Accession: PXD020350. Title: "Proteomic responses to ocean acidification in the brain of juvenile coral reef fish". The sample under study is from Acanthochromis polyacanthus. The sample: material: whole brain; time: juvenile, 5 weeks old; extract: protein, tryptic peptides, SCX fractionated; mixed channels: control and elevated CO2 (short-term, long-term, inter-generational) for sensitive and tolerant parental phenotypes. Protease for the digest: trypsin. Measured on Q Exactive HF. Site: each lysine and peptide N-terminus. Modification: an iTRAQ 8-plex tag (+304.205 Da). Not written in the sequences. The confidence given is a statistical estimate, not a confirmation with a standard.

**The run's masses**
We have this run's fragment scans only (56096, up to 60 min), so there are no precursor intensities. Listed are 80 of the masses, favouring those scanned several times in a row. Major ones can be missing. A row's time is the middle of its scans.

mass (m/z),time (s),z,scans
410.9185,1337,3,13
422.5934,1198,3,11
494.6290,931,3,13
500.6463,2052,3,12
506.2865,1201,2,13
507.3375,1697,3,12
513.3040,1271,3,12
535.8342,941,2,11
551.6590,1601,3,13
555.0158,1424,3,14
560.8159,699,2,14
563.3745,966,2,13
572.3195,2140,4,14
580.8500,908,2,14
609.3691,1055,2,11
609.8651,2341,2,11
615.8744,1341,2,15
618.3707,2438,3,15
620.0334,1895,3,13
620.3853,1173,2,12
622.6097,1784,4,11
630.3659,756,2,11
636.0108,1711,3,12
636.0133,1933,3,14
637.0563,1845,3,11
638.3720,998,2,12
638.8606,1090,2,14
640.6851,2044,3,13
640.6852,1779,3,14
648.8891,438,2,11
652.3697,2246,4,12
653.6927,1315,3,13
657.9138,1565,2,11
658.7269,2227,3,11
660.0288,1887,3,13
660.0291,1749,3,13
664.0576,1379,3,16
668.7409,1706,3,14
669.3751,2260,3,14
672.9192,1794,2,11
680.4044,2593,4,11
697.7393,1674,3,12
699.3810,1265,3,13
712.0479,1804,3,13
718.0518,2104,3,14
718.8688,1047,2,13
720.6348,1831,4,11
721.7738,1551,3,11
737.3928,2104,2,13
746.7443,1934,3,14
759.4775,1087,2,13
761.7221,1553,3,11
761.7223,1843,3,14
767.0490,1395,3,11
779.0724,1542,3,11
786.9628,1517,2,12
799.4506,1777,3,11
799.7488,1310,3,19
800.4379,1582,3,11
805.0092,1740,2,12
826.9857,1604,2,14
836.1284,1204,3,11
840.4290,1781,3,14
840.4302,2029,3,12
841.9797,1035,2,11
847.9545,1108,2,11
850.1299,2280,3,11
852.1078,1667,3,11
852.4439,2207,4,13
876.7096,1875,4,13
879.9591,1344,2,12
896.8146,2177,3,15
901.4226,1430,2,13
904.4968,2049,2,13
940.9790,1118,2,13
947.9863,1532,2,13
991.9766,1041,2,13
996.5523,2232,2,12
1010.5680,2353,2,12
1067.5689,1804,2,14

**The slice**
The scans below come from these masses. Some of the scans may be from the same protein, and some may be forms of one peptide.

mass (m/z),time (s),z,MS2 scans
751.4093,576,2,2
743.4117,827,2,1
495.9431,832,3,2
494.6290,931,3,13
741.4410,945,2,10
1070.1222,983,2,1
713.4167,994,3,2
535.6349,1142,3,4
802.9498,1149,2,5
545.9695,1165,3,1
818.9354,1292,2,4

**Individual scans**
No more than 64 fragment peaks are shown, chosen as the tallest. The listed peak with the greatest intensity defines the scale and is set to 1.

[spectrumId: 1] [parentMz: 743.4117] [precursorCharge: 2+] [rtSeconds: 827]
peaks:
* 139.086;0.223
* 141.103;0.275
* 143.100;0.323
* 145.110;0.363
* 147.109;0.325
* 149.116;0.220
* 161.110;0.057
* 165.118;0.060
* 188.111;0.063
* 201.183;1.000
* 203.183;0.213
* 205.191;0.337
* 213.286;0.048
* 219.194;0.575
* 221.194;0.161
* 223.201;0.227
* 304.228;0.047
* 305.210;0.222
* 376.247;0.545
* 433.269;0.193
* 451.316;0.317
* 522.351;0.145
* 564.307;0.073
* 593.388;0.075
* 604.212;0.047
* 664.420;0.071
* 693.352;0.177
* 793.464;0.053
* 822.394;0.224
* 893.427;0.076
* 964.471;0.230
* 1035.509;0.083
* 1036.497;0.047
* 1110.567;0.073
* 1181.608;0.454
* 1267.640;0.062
Fragment assignments:
- 451.316: y1 +K
- 522.351: y2 +A
- 593.388: y3 +A
- 664.420: y4 +A
- 793.464: y5 +E
- 1110.567: y8 +GME
- 376.247: b1 +A
- 433.269: b2 +G
- 564.307: b3 +M
- 693.352: b4 +E
- 822.394: b5 +E
- 893.427: b6 +A
- 964.471: b7 +A
- 1035.509: b8 +A
- 305.210: intact tag
ID: AGMEEAAAK
Posterior probability: 99%
Other candidates: n/a

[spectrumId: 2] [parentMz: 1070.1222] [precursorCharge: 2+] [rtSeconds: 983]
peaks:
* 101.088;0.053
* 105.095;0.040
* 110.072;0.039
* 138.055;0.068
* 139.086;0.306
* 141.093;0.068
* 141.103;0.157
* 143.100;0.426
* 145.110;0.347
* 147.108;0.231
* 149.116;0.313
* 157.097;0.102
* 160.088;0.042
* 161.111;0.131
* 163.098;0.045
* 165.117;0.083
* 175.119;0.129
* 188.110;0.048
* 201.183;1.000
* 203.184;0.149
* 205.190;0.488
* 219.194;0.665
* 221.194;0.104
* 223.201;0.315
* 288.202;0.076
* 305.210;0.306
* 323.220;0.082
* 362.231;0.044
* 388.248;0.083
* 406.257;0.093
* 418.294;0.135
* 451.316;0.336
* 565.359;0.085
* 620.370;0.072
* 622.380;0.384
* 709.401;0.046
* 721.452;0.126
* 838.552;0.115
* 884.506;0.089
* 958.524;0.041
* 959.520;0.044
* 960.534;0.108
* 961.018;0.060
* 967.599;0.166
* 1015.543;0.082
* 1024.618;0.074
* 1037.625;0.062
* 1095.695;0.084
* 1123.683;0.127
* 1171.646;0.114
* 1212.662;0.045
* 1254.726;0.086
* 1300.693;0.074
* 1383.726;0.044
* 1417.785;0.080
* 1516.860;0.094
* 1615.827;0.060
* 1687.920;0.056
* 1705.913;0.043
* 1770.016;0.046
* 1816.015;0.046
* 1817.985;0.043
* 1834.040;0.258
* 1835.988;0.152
Fragment assignments:
- 451.316: y1 +K
- 565.359: y2 +N
- 622.380: y3 +G
- 721.452: y4 +V
- 884.506: y5 +Y
- 1015.543: y6 +M
- 1171.646: y8 +GV
- 1300.693: y9 +E
- 406.257: b1 +T
- 838.552: b2 +K
- 967.599: b3 +E
- 1024.618: b4 +G
- 1123.683: b5 +V
- 1254.726: b6 +M
- 1417.785: b7 +Y
- 709.401: b7^2
- 1516.860: b8 +V
- 1687.920: b10 +GN
- 1095.695: a5
- 305.210: intact tag
ID: TKEGVMYVGNK via the M+1 peak
Posterior probability: 99%
Other candidates: n/a

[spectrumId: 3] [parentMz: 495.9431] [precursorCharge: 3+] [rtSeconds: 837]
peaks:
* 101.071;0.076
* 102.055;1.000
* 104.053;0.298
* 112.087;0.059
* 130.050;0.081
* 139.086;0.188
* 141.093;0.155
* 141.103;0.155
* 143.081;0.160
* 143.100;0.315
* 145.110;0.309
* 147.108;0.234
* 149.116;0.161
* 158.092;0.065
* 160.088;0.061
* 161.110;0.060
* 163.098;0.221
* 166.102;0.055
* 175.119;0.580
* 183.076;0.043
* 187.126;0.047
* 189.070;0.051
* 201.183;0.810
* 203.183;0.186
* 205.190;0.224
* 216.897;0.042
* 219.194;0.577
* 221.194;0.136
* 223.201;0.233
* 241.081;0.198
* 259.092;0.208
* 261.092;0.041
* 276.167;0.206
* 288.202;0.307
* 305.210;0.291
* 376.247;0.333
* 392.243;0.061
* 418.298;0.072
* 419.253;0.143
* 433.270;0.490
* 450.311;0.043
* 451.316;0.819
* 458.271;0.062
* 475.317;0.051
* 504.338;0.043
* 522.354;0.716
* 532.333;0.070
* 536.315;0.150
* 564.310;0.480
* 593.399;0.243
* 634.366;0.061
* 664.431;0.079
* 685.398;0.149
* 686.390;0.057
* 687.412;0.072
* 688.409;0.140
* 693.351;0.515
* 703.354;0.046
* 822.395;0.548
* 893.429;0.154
The same neutral mass as scan 1, in a different charge state and at about the same time. Shared peaks include that scan's b2, b3, b4, b5, b6, y1, y2 and y4.
Fragment assignments:
- 451.316: y1 +K
- 522.354: y2 +A
- 664.431: y4 +AA
- 376.247: b1 +A
- 433.270: b2 +G
- 564.310: b3 +M
- 693.351: b4 +E
- 822.395: b5 +E
- 893.429: b6 +A
- 536.315: a3
- 102.055: immonium E
- 104.053: immonium M
- 305.210: intact tag
ID: AGMEEAAAK
Posterior probability: 99%
Other candidates: n/a

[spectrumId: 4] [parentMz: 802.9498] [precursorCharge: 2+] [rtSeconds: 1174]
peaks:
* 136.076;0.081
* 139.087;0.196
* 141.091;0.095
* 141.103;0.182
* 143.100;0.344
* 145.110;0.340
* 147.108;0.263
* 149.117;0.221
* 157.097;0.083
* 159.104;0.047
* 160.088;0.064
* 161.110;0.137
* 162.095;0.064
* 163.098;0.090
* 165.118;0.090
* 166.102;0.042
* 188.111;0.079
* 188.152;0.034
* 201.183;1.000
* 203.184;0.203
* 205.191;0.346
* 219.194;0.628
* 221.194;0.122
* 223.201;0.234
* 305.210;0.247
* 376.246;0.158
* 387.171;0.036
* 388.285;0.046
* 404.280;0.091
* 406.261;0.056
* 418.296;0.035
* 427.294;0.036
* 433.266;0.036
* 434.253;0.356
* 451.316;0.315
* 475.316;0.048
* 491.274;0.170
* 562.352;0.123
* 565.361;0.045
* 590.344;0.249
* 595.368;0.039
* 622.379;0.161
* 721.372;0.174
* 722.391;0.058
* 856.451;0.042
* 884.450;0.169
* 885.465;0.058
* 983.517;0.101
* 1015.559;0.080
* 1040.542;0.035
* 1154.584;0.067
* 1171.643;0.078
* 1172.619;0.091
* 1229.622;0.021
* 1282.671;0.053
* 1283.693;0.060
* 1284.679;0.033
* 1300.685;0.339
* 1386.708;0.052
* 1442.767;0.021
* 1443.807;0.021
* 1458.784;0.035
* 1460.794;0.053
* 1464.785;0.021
Fragment assignments:
- 451.316: y1 +K
- 565.361: y2 +N
- 622.379: y3 +G
- 1015.559: y6 +MYV
- 1171.643: y8 +GV
- 434.253: b1 +E
- 491.274: b2 +G
- 590.344: b3 +V
- 721.372: b4 +M
- 884.450: b5 +Y
- 983.517: b6 +V
- 1040.542: b7 +G
- 1154.584: b8 +N
- 406.261: a1
- 562.352: a3
- 856.451: a5
- 136.076: immonium Y
- 305.210: intact tag
ID: EGVMYVGNK
Posterior probability: 90%
Other candidates: EGVM[+15.9949]FVGNK (prob. 5%)
More than one peptide fits the precursor and some of the fragments.

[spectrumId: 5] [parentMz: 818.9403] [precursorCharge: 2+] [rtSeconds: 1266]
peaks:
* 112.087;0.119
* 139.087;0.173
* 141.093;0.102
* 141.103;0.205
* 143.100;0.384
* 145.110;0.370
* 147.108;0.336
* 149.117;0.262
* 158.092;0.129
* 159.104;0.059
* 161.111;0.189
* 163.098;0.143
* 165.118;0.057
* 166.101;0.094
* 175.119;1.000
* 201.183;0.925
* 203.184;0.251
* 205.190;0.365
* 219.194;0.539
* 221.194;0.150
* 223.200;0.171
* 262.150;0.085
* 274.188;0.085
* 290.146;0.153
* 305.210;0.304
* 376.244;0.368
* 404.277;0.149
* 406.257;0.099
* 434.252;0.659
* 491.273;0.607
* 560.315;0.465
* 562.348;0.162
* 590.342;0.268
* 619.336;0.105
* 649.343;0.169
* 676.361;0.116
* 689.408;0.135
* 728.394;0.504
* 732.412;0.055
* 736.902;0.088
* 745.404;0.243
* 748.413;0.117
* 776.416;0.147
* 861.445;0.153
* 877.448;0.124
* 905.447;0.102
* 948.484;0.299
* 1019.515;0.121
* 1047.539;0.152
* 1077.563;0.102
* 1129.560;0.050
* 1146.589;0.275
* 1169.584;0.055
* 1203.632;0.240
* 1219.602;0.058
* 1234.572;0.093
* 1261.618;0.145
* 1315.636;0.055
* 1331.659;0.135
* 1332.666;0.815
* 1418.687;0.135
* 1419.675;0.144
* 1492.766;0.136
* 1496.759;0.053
Fragment assignments:
- 175.119: y1 +R
- 560.315: y5
- 861.445: y8 +SVN[+0.9840]
- 948.484: y9 +S
- 1047.539: y10 +V
- 1146.589: y11 +V
- 1203.632: y12 +G
- 434.252: b1 +E
- 491.273: b2 +G
- 590.342: b3 +V
- 689.408: b4 +V
- 1077.563: b8
- 158.092: y1-17
- 406.257: a1
- 562.348: a3
- 112.087: immonium R-17
- 305.210: intact tag
ID: EGVVSSVN[+0.9840]TVANR
Posterior probability: 95%
Other candidates: n/a

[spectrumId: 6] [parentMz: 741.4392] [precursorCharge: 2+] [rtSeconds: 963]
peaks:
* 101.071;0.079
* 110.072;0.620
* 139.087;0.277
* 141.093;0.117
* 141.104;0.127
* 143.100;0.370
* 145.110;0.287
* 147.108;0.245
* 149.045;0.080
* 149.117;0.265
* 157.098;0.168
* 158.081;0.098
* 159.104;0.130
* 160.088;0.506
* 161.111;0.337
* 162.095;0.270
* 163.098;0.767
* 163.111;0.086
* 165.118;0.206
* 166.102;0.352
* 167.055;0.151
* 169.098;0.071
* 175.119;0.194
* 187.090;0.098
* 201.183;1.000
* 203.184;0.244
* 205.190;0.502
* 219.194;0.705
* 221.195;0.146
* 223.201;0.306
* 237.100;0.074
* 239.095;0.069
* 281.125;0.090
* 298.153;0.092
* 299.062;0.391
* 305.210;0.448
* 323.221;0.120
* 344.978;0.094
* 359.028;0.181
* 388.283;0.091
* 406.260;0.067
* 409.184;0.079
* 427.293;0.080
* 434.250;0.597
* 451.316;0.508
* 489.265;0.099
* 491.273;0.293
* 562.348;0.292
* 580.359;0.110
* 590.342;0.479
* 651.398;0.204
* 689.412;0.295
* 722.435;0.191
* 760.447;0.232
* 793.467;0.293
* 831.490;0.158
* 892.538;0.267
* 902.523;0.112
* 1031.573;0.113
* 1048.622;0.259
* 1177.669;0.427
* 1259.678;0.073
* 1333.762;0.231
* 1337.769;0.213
Fragment assignments:
- 451.316: y1 +K
- 580.359: y2 +E
- 651.398: y3 +A
- 722.435: y4 +A
- 793.467: y5 +A
- 892.538: y6 +V
- 1048.622: y8 +GV
- 434.250: b1 +E
- 491.273: b2 +G
- 590.342: b3 +V
- 689.412: b4 +V
- 760.447: b5 +A
- 831.490: b6 +A
- 902.523: b7 +A
- 1031.573: b8 +E
- 406.260: a1
- 562.348: a3
- 305.210: intact tag
ID: EGVVAAAEK
Posterior probability: 99%
Other candidates: n/a

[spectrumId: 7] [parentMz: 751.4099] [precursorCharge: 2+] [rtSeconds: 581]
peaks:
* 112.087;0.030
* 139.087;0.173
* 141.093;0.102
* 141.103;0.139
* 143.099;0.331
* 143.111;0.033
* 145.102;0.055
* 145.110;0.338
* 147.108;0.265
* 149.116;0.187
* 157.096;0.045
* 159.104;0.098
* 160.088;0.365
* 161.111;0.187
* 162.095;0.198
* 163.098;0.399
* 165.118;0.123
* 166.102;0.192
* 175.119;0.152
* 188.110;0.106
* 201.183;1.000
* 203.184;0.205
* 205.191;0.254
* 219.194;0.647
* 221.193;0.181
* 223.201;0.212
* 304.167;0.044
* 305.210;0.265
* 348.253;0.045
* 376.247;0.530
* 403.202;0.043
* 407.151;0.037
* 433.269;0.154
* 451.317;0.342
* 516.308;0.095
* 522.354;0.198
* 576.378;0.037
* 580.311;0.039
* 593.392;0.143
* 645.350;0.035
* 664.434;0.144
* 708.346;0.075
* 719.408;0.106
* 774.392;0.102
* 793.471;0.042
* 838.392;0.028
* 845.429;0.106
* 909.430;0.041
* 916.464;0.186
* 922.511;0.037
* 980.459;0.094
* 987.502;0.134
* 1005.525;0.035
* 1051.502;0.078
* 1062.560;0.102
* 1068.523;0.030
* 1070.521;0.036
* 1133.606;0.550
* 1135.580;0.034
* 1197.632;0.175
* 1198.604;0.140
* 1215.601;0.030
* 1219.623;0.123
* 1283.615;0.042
Against scan 1, this peptide measures about 16.00 Da heavier. The peaks in common include that scan's b1, b2, y1, y2, y3, y4 and y5. Shifted by that mass: that scan's b3 to 580.311, b5 to 838.392, b6 to 909.430, b7 to 980.459, b8 to 1051.502.
Fragment assignments:
- 451.317: y1 +K
- 522.354: y2 +A
- 593.392: y3 +A
- 664.434: y4 +A
- 793.471: y5 +E
- 922.511: y6 +E
- 376.247: b1 +A
- 433.269: b2 +G
- 580.311: b3 +M[+15.9949]
- 838.392: b5 +EE
- 909.430: b6 +A
- 980.459: b7 +A
- 1051.502: b8 +A
- 516.308: b3-64
- 645.350: b4-64
- 774.392: b5-64
- 845.429: b6-64
- 916.464: b7-64
- 987.502: b8-64
- 348.253: a1
- 719.408: p-64^2
- 305.210: intact tag
ID: AGM[+15.9949]EEAAAK
Posterior probability: 99%
Other candidates: n/a

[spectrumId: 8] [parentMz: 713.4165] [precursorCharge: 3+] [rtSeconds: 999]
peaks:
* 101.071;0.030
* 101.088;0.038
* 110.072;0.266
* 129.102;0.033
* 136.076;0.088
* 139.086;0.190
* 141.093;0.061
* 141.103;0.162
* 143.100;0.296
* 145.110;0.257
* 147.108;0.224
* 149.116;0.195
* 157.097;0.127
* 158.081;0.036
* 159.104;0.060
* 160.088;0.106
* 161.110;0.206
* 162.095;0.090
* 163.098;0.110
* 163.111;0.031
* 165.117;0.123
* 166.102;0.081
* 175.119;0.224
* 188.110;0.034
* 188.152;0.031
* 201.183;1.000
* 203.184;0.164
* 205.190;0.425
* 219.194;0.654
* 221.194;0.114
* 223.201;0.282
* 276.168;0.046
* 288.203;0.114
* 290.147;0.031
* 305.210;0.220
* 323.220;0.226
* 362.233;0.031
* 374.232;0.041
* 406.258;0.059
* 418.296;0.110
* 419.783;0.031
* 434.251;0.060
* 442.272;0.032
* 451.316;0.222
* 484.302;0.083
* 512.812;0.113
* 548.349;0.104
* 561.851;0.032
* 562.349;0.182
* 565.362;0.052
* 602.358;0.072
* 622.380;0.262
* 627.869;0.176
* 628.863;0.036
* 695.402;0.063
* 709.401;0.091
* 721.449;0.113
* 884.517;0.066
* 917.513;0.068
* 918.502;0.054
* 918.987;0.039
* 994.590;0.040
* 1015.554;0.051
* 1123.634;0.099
Relative to scan 4, the neutral mass is about 533.34 Da heavier. Shared peaks include that scan's y1, y2, y3 and y6.
Fragment assignments:
- 451.316: y1 +K
- 565.362: y2 +N
- 622.380: y3 +G
- 721.449: y4 +V
- 884.517: y5 +Y
- 1015.554: y6 +M
- 406.258: b1 +T
- 419.783: b2^2 +K
- 484.302: b3^2 +E
- 512.812: b4^2 +G
- 562.349: b5^2 +V
- 627.869: b6^2 +M
- 709.401: b7^2 +Y
- 434.251: y5-17^2
- 136.076: immonium Y
- 305.210: intact tag
ID: TKEGVMYVGNK
Posterior probability: 99%
Other candidates: n/a

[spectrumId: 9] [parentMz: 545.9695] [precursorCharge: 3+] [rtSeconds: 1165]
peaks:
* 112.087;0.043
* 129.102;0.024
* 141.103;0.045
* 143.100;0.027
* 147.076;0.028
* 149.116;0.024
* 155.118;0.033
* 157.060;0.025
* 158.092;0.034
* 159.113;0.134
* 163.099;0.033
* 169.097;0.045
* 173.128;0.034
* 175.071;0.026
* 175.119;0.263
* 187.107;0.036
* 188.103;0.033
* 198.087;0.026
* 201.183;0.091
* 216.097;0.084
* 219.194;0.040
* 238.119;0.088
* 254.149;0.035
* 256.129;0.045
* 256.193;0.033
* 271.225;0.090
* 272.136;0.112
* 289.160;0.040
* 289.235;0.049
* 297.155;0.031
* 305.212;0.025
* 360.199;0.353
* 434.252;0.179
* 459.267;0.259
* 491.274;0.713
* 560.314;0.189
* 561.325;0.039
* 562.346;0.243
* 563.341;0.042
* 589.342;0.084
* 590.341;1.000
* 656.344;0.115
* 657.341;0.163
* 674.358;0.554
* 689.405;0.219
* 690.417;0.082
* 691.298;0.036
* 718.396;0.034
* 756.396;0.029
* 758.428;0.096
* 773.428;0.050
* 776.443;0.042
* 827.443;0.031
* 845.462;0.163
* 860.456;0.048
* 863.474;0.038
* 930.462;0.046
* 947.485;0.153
Relative to scan 5, this peptide measures about 0.98 Da lighter. Shared peaks include that scan's b1, b2, b3, b4, y1 and y5. Shifted by that mass: that scan's y8 to 860.456, y9 to 947.485.
Fragment assignments:
- 175.119: y1 +R
- 289.160: y2 +N
- 360.199: y3 +A
- 459.267: y4 +V
- 560.314: y5 +T
- 674.358: y6 +N
- 773.428: y7 +V
- 860.456: y8 +S
- 947.485: y9 +S
- 434.252: b1 +E
- 491.274: b2 +G
- 590.341: b3 +V
- 689.405: b4 +V
- 776.443: b5 +S
- 863.474: b6 +S
- 158.092: y1-17
- 272.136: y2-17
- 656.344: y6-18
- 756.396: y7-17
- 930.462: y9-17
- 758.428: b5-18
- 845.462: b6-18
- 562.346: a3
- 147.076: internal-SS-28
- 157.060: internal-SS-18
- 159.113: internal-VS-28
- 169.097: internal-VS-18
- 175.071: internal-SS
- 187.107: internal-VS
- 188.103: internal-NT-28
- 198.087: internal-NT-18
- 216.097: internal-NT
- 112.087: immonium R-17
- 305.212: intact tag
ID: EGVVSSVNTVANR
Posterior probability: 99%
Other candidates: n/a

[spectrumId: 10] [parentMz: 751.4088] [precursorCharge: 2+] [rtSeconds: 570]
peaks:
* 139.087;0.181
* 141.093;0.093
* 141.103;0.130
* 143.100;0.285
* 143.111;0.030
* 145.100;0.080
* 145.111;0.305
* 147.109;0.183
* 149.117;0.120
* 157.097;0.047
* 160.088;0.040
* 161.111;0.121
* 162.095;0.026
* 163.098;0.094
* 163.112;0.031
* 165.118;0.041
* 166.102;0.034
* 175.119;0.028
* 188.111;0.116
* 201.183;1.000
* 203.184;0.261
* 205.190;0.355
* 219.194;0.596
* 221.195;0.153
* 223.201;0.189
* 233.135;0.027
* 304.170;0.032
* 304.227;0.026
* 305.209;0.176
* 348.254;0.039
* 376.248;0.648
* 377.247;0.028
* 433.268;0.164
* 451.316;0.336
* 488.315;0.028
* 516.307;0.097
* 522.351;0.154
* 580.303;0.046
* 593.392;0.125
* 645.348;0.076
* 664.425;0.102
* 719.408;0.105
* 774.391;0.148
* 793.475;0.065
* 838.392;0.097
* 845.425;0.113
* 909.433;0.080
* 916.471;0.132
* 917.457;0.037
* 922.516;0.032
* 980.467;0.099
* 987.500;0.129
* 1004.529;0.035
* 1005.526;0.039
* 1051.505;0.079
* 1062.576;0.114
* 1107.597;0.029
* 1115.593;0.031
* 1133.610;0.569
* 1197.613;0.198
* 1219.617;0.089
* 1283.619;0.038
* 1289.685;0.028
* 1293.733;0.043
The same precursor as scan 7 and at about the same time. Recurring here: that scan's b7, b8, y1, y2, y3, y4, y5 and y6.
Fragment assignments:
- 451.316: y1 +K
- 522.351: y2 +A
- 593.392: y3 +A
- 664.425: y4 +A
- 793.475: y5 +E
- 922.516: y6 +E
- 376.248: b1 +A
- 433.268: b2 +G
- 580.303: b3 +M[+15.9949]
- 838.392: b5 +EE
- 909.433: b6 +A
- 980.467: b7 +A
- 1051.505: b8 +A
- 1062.576: y8-64
- 516.307: b3-64
- 645.348: b4-64
- 774.391: b5-64
- 845.425: b6-64
- 916.471: b7-64
- 987.500: b8-64
- 348.254: a1
- 719.408: p-64^2
ID: AGM[+15.9949]EEAAAK
Posterior probability: 99%
Other candidates: n/a

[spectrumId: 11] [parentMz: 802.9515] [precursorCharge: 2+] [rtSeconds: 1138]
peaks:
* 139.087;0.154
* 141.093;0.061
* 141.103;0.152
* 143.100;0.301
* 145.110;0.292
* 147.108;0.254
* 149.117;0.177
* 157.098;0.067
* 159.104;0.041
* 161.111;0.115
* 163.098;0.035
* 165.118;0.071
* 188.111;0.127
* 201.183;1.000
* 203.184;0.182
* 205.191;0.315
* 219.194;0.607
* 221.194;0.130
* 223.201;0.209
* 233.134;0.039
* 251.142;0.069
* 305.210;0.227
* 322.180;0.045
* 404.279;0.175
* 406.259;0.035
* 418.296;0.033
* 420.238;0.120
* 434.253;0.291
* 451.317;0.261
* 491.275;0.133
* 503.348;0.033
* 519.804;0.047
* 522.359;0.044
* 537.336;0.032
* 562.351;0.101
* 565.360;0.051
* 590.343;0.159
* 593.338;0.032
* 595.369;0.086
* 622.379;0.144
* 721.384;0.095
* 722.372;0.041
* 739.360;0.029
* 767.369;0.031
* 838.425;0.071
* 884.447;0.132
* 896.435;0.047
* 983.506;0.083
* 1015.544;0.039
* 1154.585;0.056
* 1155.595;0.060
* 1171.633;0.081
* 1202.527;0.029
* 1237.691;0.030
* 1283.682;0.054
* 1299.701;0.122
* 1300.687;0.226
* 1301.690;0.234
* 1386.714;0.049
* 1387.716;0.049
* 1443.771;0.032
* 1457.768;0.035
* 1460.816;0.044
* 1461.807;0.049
The same precursor as scan 4. The peaks in common include scan 4's b5, b6, b8, y1, y2, y3, y6 and y8.
Fragment assignments:
- 451.317: y1 +K
- 565.360: y2 +N
- 622.379: y3 +G
- 1015.544: y6 +MYV
- 1171.633: y8 +GV
- 434.253: b1 +E
- 491.275: b2 +G
- 590.343: b3 +V
- 721.384: b4 +M
- 884.447: b5 +Y
- 983.506: b6 +V
- 1154.585: b8 +GN
- 406.259: a1
- 562.351: a3
- 305.210: intact tag
- 1155.595: b8 M+1
ID: EGVMYVGNK
Posterior probability: 95%
Other candidates: n/a

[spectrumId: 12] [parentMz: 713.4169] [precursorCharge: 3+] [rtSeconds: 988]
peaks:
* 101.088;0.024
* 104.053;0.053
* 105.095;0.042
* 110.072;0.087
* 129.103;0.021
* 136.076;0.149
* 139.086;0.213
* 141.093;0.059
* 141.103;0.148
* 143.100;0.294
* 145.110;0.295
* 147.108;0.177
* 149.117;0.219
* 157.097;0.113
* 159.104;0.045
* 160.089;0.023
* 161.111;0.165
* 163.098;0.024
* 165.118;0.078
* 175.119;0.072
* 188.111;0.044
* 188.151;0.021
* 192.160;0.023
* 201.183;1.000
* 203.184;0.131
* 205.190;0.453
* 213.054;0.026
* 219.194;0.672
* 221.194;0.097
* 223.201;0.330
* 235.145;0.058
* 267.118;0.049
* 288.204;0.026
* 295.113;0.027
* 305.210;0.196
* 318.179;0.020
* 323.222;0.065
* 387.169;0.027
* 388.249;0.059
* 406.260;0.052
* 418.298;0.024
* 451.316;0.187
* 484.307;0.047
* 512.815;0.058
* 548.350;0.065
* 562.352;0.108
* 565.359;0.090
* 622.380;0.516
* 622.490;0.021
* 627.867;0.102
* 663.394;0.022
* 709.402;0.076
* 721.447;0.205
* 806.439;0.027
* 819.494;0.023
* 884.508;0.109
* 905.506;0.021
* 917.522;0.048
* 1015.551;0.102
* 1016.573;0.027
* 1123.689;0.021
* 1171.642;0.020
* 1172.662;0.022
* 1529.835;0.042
Same precursor as scan 8 and at about the same time. Recurring here: scan 8's b6^2, b7^2, y1, y2, y3, y4, y5 and y6.
Fragment assignments:
- 451.316: y1 +K
- 565.359: y2 +N
- 622.380: y3 +G
- 721.447: y4 +V
- 884.508: y5 +Y
- 1015.551: y6 +M
- 1171.642: y8 +GV
- 406.260: b1 +T
- 484.307: b3^2 +KE
- 512.815: b4^2 +G
- 1123.689: b5 +V
- 562.352: b5^2
- 627.867: b6^2 +M
- 709.402: b7^2 +Y
- 104.053: immonium M
- 136.076: immonium Y
- 305.210: intact tag
ID: TKEGVMYVGNK
Posterior probability: 99%
Other candidates: n/a

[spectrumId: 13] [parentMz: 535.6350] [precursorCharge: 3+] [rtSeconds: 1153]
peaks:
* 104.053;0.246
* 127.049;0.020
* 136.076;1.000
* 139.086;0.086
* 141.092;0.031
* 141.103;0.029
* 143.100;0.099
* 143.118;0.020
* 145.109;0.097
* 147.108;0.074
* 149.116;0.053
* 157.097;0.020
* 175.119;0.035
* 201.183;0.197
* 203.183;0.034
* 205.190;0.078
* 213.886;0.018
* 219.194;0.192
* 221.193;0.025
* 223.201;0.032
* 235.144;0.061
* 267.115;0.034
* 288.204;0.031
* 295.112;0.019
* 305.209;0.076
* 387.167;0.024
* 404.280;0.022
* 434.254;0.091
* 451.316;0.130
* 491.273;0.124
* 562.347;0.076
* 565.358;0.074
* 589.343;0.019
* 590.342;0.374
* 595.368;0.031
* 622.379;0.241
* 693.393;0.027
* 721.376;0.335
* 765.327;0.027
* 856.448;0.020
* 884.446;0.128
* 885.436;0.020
Same neutral mass as scan 4, in a different charge state and at about the same time. Shared peaks include that scan's b1, b2, b3, b4, b5, y1, y2 and y3.
Fragment assignments:
- 451.316: y1 +K
- 565.358: y2 +N
- 622.379: y3 +G
- 434.254: b1 +E
- 491.273: b2 +G
- 590.342: b3 +V
- 721.376: b4 +M
- 884.446: b5 +Y
- 562.347: a3
- 856.448: a5
- 157.097: internal-GV
- 104.053: immonium M
- 136.076: immonium Y
- 305.209: intact tag
ID: EGVMYVGNK
Posterior probability: 98%
Other candidates: n/a

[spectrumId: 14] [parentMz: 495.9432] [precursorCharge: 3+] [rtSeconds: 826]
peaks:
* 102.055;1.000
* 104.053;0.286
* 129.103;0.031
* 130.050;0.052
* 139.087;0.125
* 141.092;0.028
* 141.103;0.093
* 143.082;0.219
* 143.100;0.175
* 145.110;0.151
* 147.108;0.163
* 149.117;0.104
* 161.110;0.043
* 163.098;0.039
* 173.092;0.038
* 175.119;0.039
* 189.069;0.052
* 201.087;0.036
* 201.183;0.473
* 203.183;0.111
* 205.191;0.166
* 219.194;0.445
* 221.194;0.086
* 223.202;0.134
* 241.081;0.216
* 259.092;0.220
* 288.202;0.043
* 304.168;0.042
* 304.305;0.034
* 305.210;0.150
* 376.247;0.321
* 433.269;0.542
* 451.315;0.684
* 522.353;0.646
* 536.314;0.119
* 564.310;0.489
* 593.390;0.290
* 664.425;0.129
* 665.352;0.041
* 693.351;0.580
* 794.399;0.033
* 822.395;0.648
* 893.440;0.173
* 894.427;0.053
Same precursor as scan 3 and at about the same time. Recurring here: that scan's b1, b2, b3, b4, b5, y1, y2 and y4.
Fragment assignments:
- 451.315: y1 +K
- 522.353: y2 +A
- 593.390: y3 +A
- 664.425: y4 +A
- 376.247: b1 +A
- 433.269: b2 +G
- 564.310: b3 +M
- 693.351: b4 +E
- 822.395: b5 +E
- 536.314: a3
- 665.352: a4
- 794.399: a5
- 143.082: internal-AA
- 173.092: internal-EA-28
- 189.069: internal-GM
- 201.087: internal-EA
- 241.081: internal-EE-18
- 259.092: internal-EE
- 102.055: immonium E
- 104.053: immonium M
- 305.210: intact tag
ID: AGMEEAAAK
Posterior probability: 99%
Other candidates: n/a

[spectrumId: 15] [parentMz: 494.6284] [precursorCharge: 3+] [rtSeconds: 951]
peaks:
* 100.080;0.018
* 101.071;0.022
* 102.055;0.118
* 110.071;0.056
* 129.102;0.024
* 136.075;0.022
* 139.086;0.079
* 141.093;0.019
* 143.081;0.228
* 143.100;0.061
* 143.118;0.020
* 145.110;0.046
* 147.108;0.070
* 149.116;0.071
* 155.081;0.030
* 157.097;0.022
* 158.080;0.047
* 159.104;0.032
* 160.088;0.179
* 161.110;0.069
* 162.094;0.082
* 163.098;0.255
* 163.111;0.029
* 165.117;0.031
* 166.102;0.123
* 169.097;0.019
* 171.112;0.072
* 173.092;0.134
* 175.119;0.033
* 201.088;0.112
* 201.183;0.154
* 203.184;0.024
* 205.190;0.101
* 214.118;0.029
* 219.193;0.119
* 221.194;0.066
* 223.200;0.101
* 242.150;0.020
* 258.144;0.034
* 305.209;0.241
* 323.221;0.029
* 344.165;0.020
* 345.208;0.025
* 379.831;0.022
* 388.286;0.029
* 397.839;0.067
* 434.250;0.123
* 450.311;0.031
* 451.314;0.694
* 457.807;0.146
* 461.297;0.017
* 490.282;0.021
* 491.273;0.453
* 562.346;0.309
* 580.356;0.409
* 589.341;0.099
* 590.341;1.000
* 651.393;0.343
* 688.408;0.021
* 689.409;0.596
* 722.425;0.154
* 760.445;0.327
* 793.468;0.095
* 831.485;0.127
The same neutral mass as scan 6, at another charge and at about the same time. Shared peaks include that scan's b4, b5, b6, y1, y2, y3, y4 and y5.
Fragment assignments:
- 451.314: y1 +K
- 580.356: y2 +E
- 651.393: y3 +A
- 722.425: y4 +A
- 793.468: y5 +A
- 434.250: b1 +E
- 491.273: b2 +G
- 590.341: b3 +V
- 689.409: b4 +V
- 760.445: b5 +A
- 831.485: b6 +A
- 562.346: a3
- 129.102: internal-GV-28
- 143.081: internal-AA
- 143.118: internal-VA-28
- 157.097: internal-GV
- 171.112: internal-VA
- 173.092: internal-AE-28
- 201.088: internal-AE
- 214.118: internal-AAA
- 242.150: internal-VAA
- 102.055: immonium E
- 305.209: intact tag
ID: EGVVAAAEK
Posterior probability: 99%
Other candidates: n/a

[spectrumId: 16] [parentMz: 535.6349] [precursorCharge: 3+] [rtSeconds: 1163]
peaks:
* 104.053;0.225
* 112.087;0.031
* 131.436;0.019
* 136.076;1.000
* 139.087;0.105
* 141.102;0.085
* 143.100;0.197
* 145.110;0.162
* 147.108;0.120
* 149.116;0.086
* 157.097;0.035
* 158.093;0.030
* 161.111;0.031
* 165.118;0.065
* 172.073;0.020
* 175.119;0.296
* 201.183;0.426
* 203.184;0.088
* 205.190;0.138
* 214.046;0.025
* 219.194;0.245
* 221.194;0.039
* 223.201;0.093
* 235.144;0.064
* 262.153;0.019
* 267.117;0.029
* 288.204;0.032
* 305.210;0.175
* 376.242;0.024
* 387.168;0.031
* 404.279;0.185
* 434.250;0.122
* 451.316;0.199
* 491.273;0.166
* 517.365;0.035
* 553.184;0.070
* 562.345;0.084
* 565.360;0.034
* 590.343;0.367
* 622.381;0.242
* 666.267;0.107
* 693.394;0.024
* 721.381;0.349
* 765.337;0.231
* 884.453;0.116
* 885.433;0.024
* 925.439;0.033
The same precursor as scan 13 and at about the same time. Shared peaks include scan 13's b1, b2, b3, b4, b5, y1, y2 and y3.
Fragment assignments:
- 451.316: y1 +K
- 565.360: y2 +N
- 622.381: y3 +G
- 434.250: b1 +E
- 491.273: b2 +G
- 590.343: b3 +V
- 721.381: b4 +M
- 884.453: b5 +Y
- 562.345: a3
- 157.097: internal-GV
- 104.053: immonium M
- 136.076: immonium Y
- 305.210: intact tag
ID: EGVMYVGNK
Posterior probability: 98%
Other candidates: n/a

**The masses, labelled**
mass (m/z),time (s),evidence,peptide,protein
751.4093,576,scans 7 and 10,AGM[+15.9949]EEAAAK,Gamma-synuclein (A0A3Q1EBA9)
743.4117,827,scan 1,AGMEEAAAK,Gamma-synuclein (A0A3Q1EBA9)
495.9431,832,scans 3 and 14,AGMEEAAAK,Gamma-synuclein (A0A3Q1EBA9)
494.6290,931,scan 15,EGVVAAAEK,Gamma-synuclein (A0A3Q1EBA9)
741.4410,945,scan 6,EGVVAAAEK,Gamma-synuclein (A0A3Q1EBA9)
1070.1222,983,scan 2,TKEGVMYVGNK via the M+1 peak,Gamma-synuclein (A0A3Q1EBA9)
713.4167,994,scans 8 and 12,TKEGVMYVGNK,Gamma-synuclein (A0A3Q1EBA9)
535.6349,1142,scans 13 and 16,EGVMYVGNK,Gamma-synuclein (A0A3Q1EBA9)
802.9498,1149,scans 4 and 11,EGVMYVGNK,Gamma-synuclein (A0A3Q1EBA9)
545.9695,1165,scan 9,EGVVSSVNTVANR,Gamma-synuclein (A0A3Q1EBA9)
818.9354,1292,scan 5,EGVVSSVN[+0.9840]TVANR,Gamma-synuclein (A0A3Q1EBA9)

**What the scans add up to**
- Scans 1, 2, 3, 4, 5, 6, 7, 8, 9, 10, 11, 12, 13, 14, 15 and 16: 5 peptides of Gamma-synuclein (A0A3Q1EBA9). These scans cover residues 13-21, 24-43 and 46-58 of its 119 residues.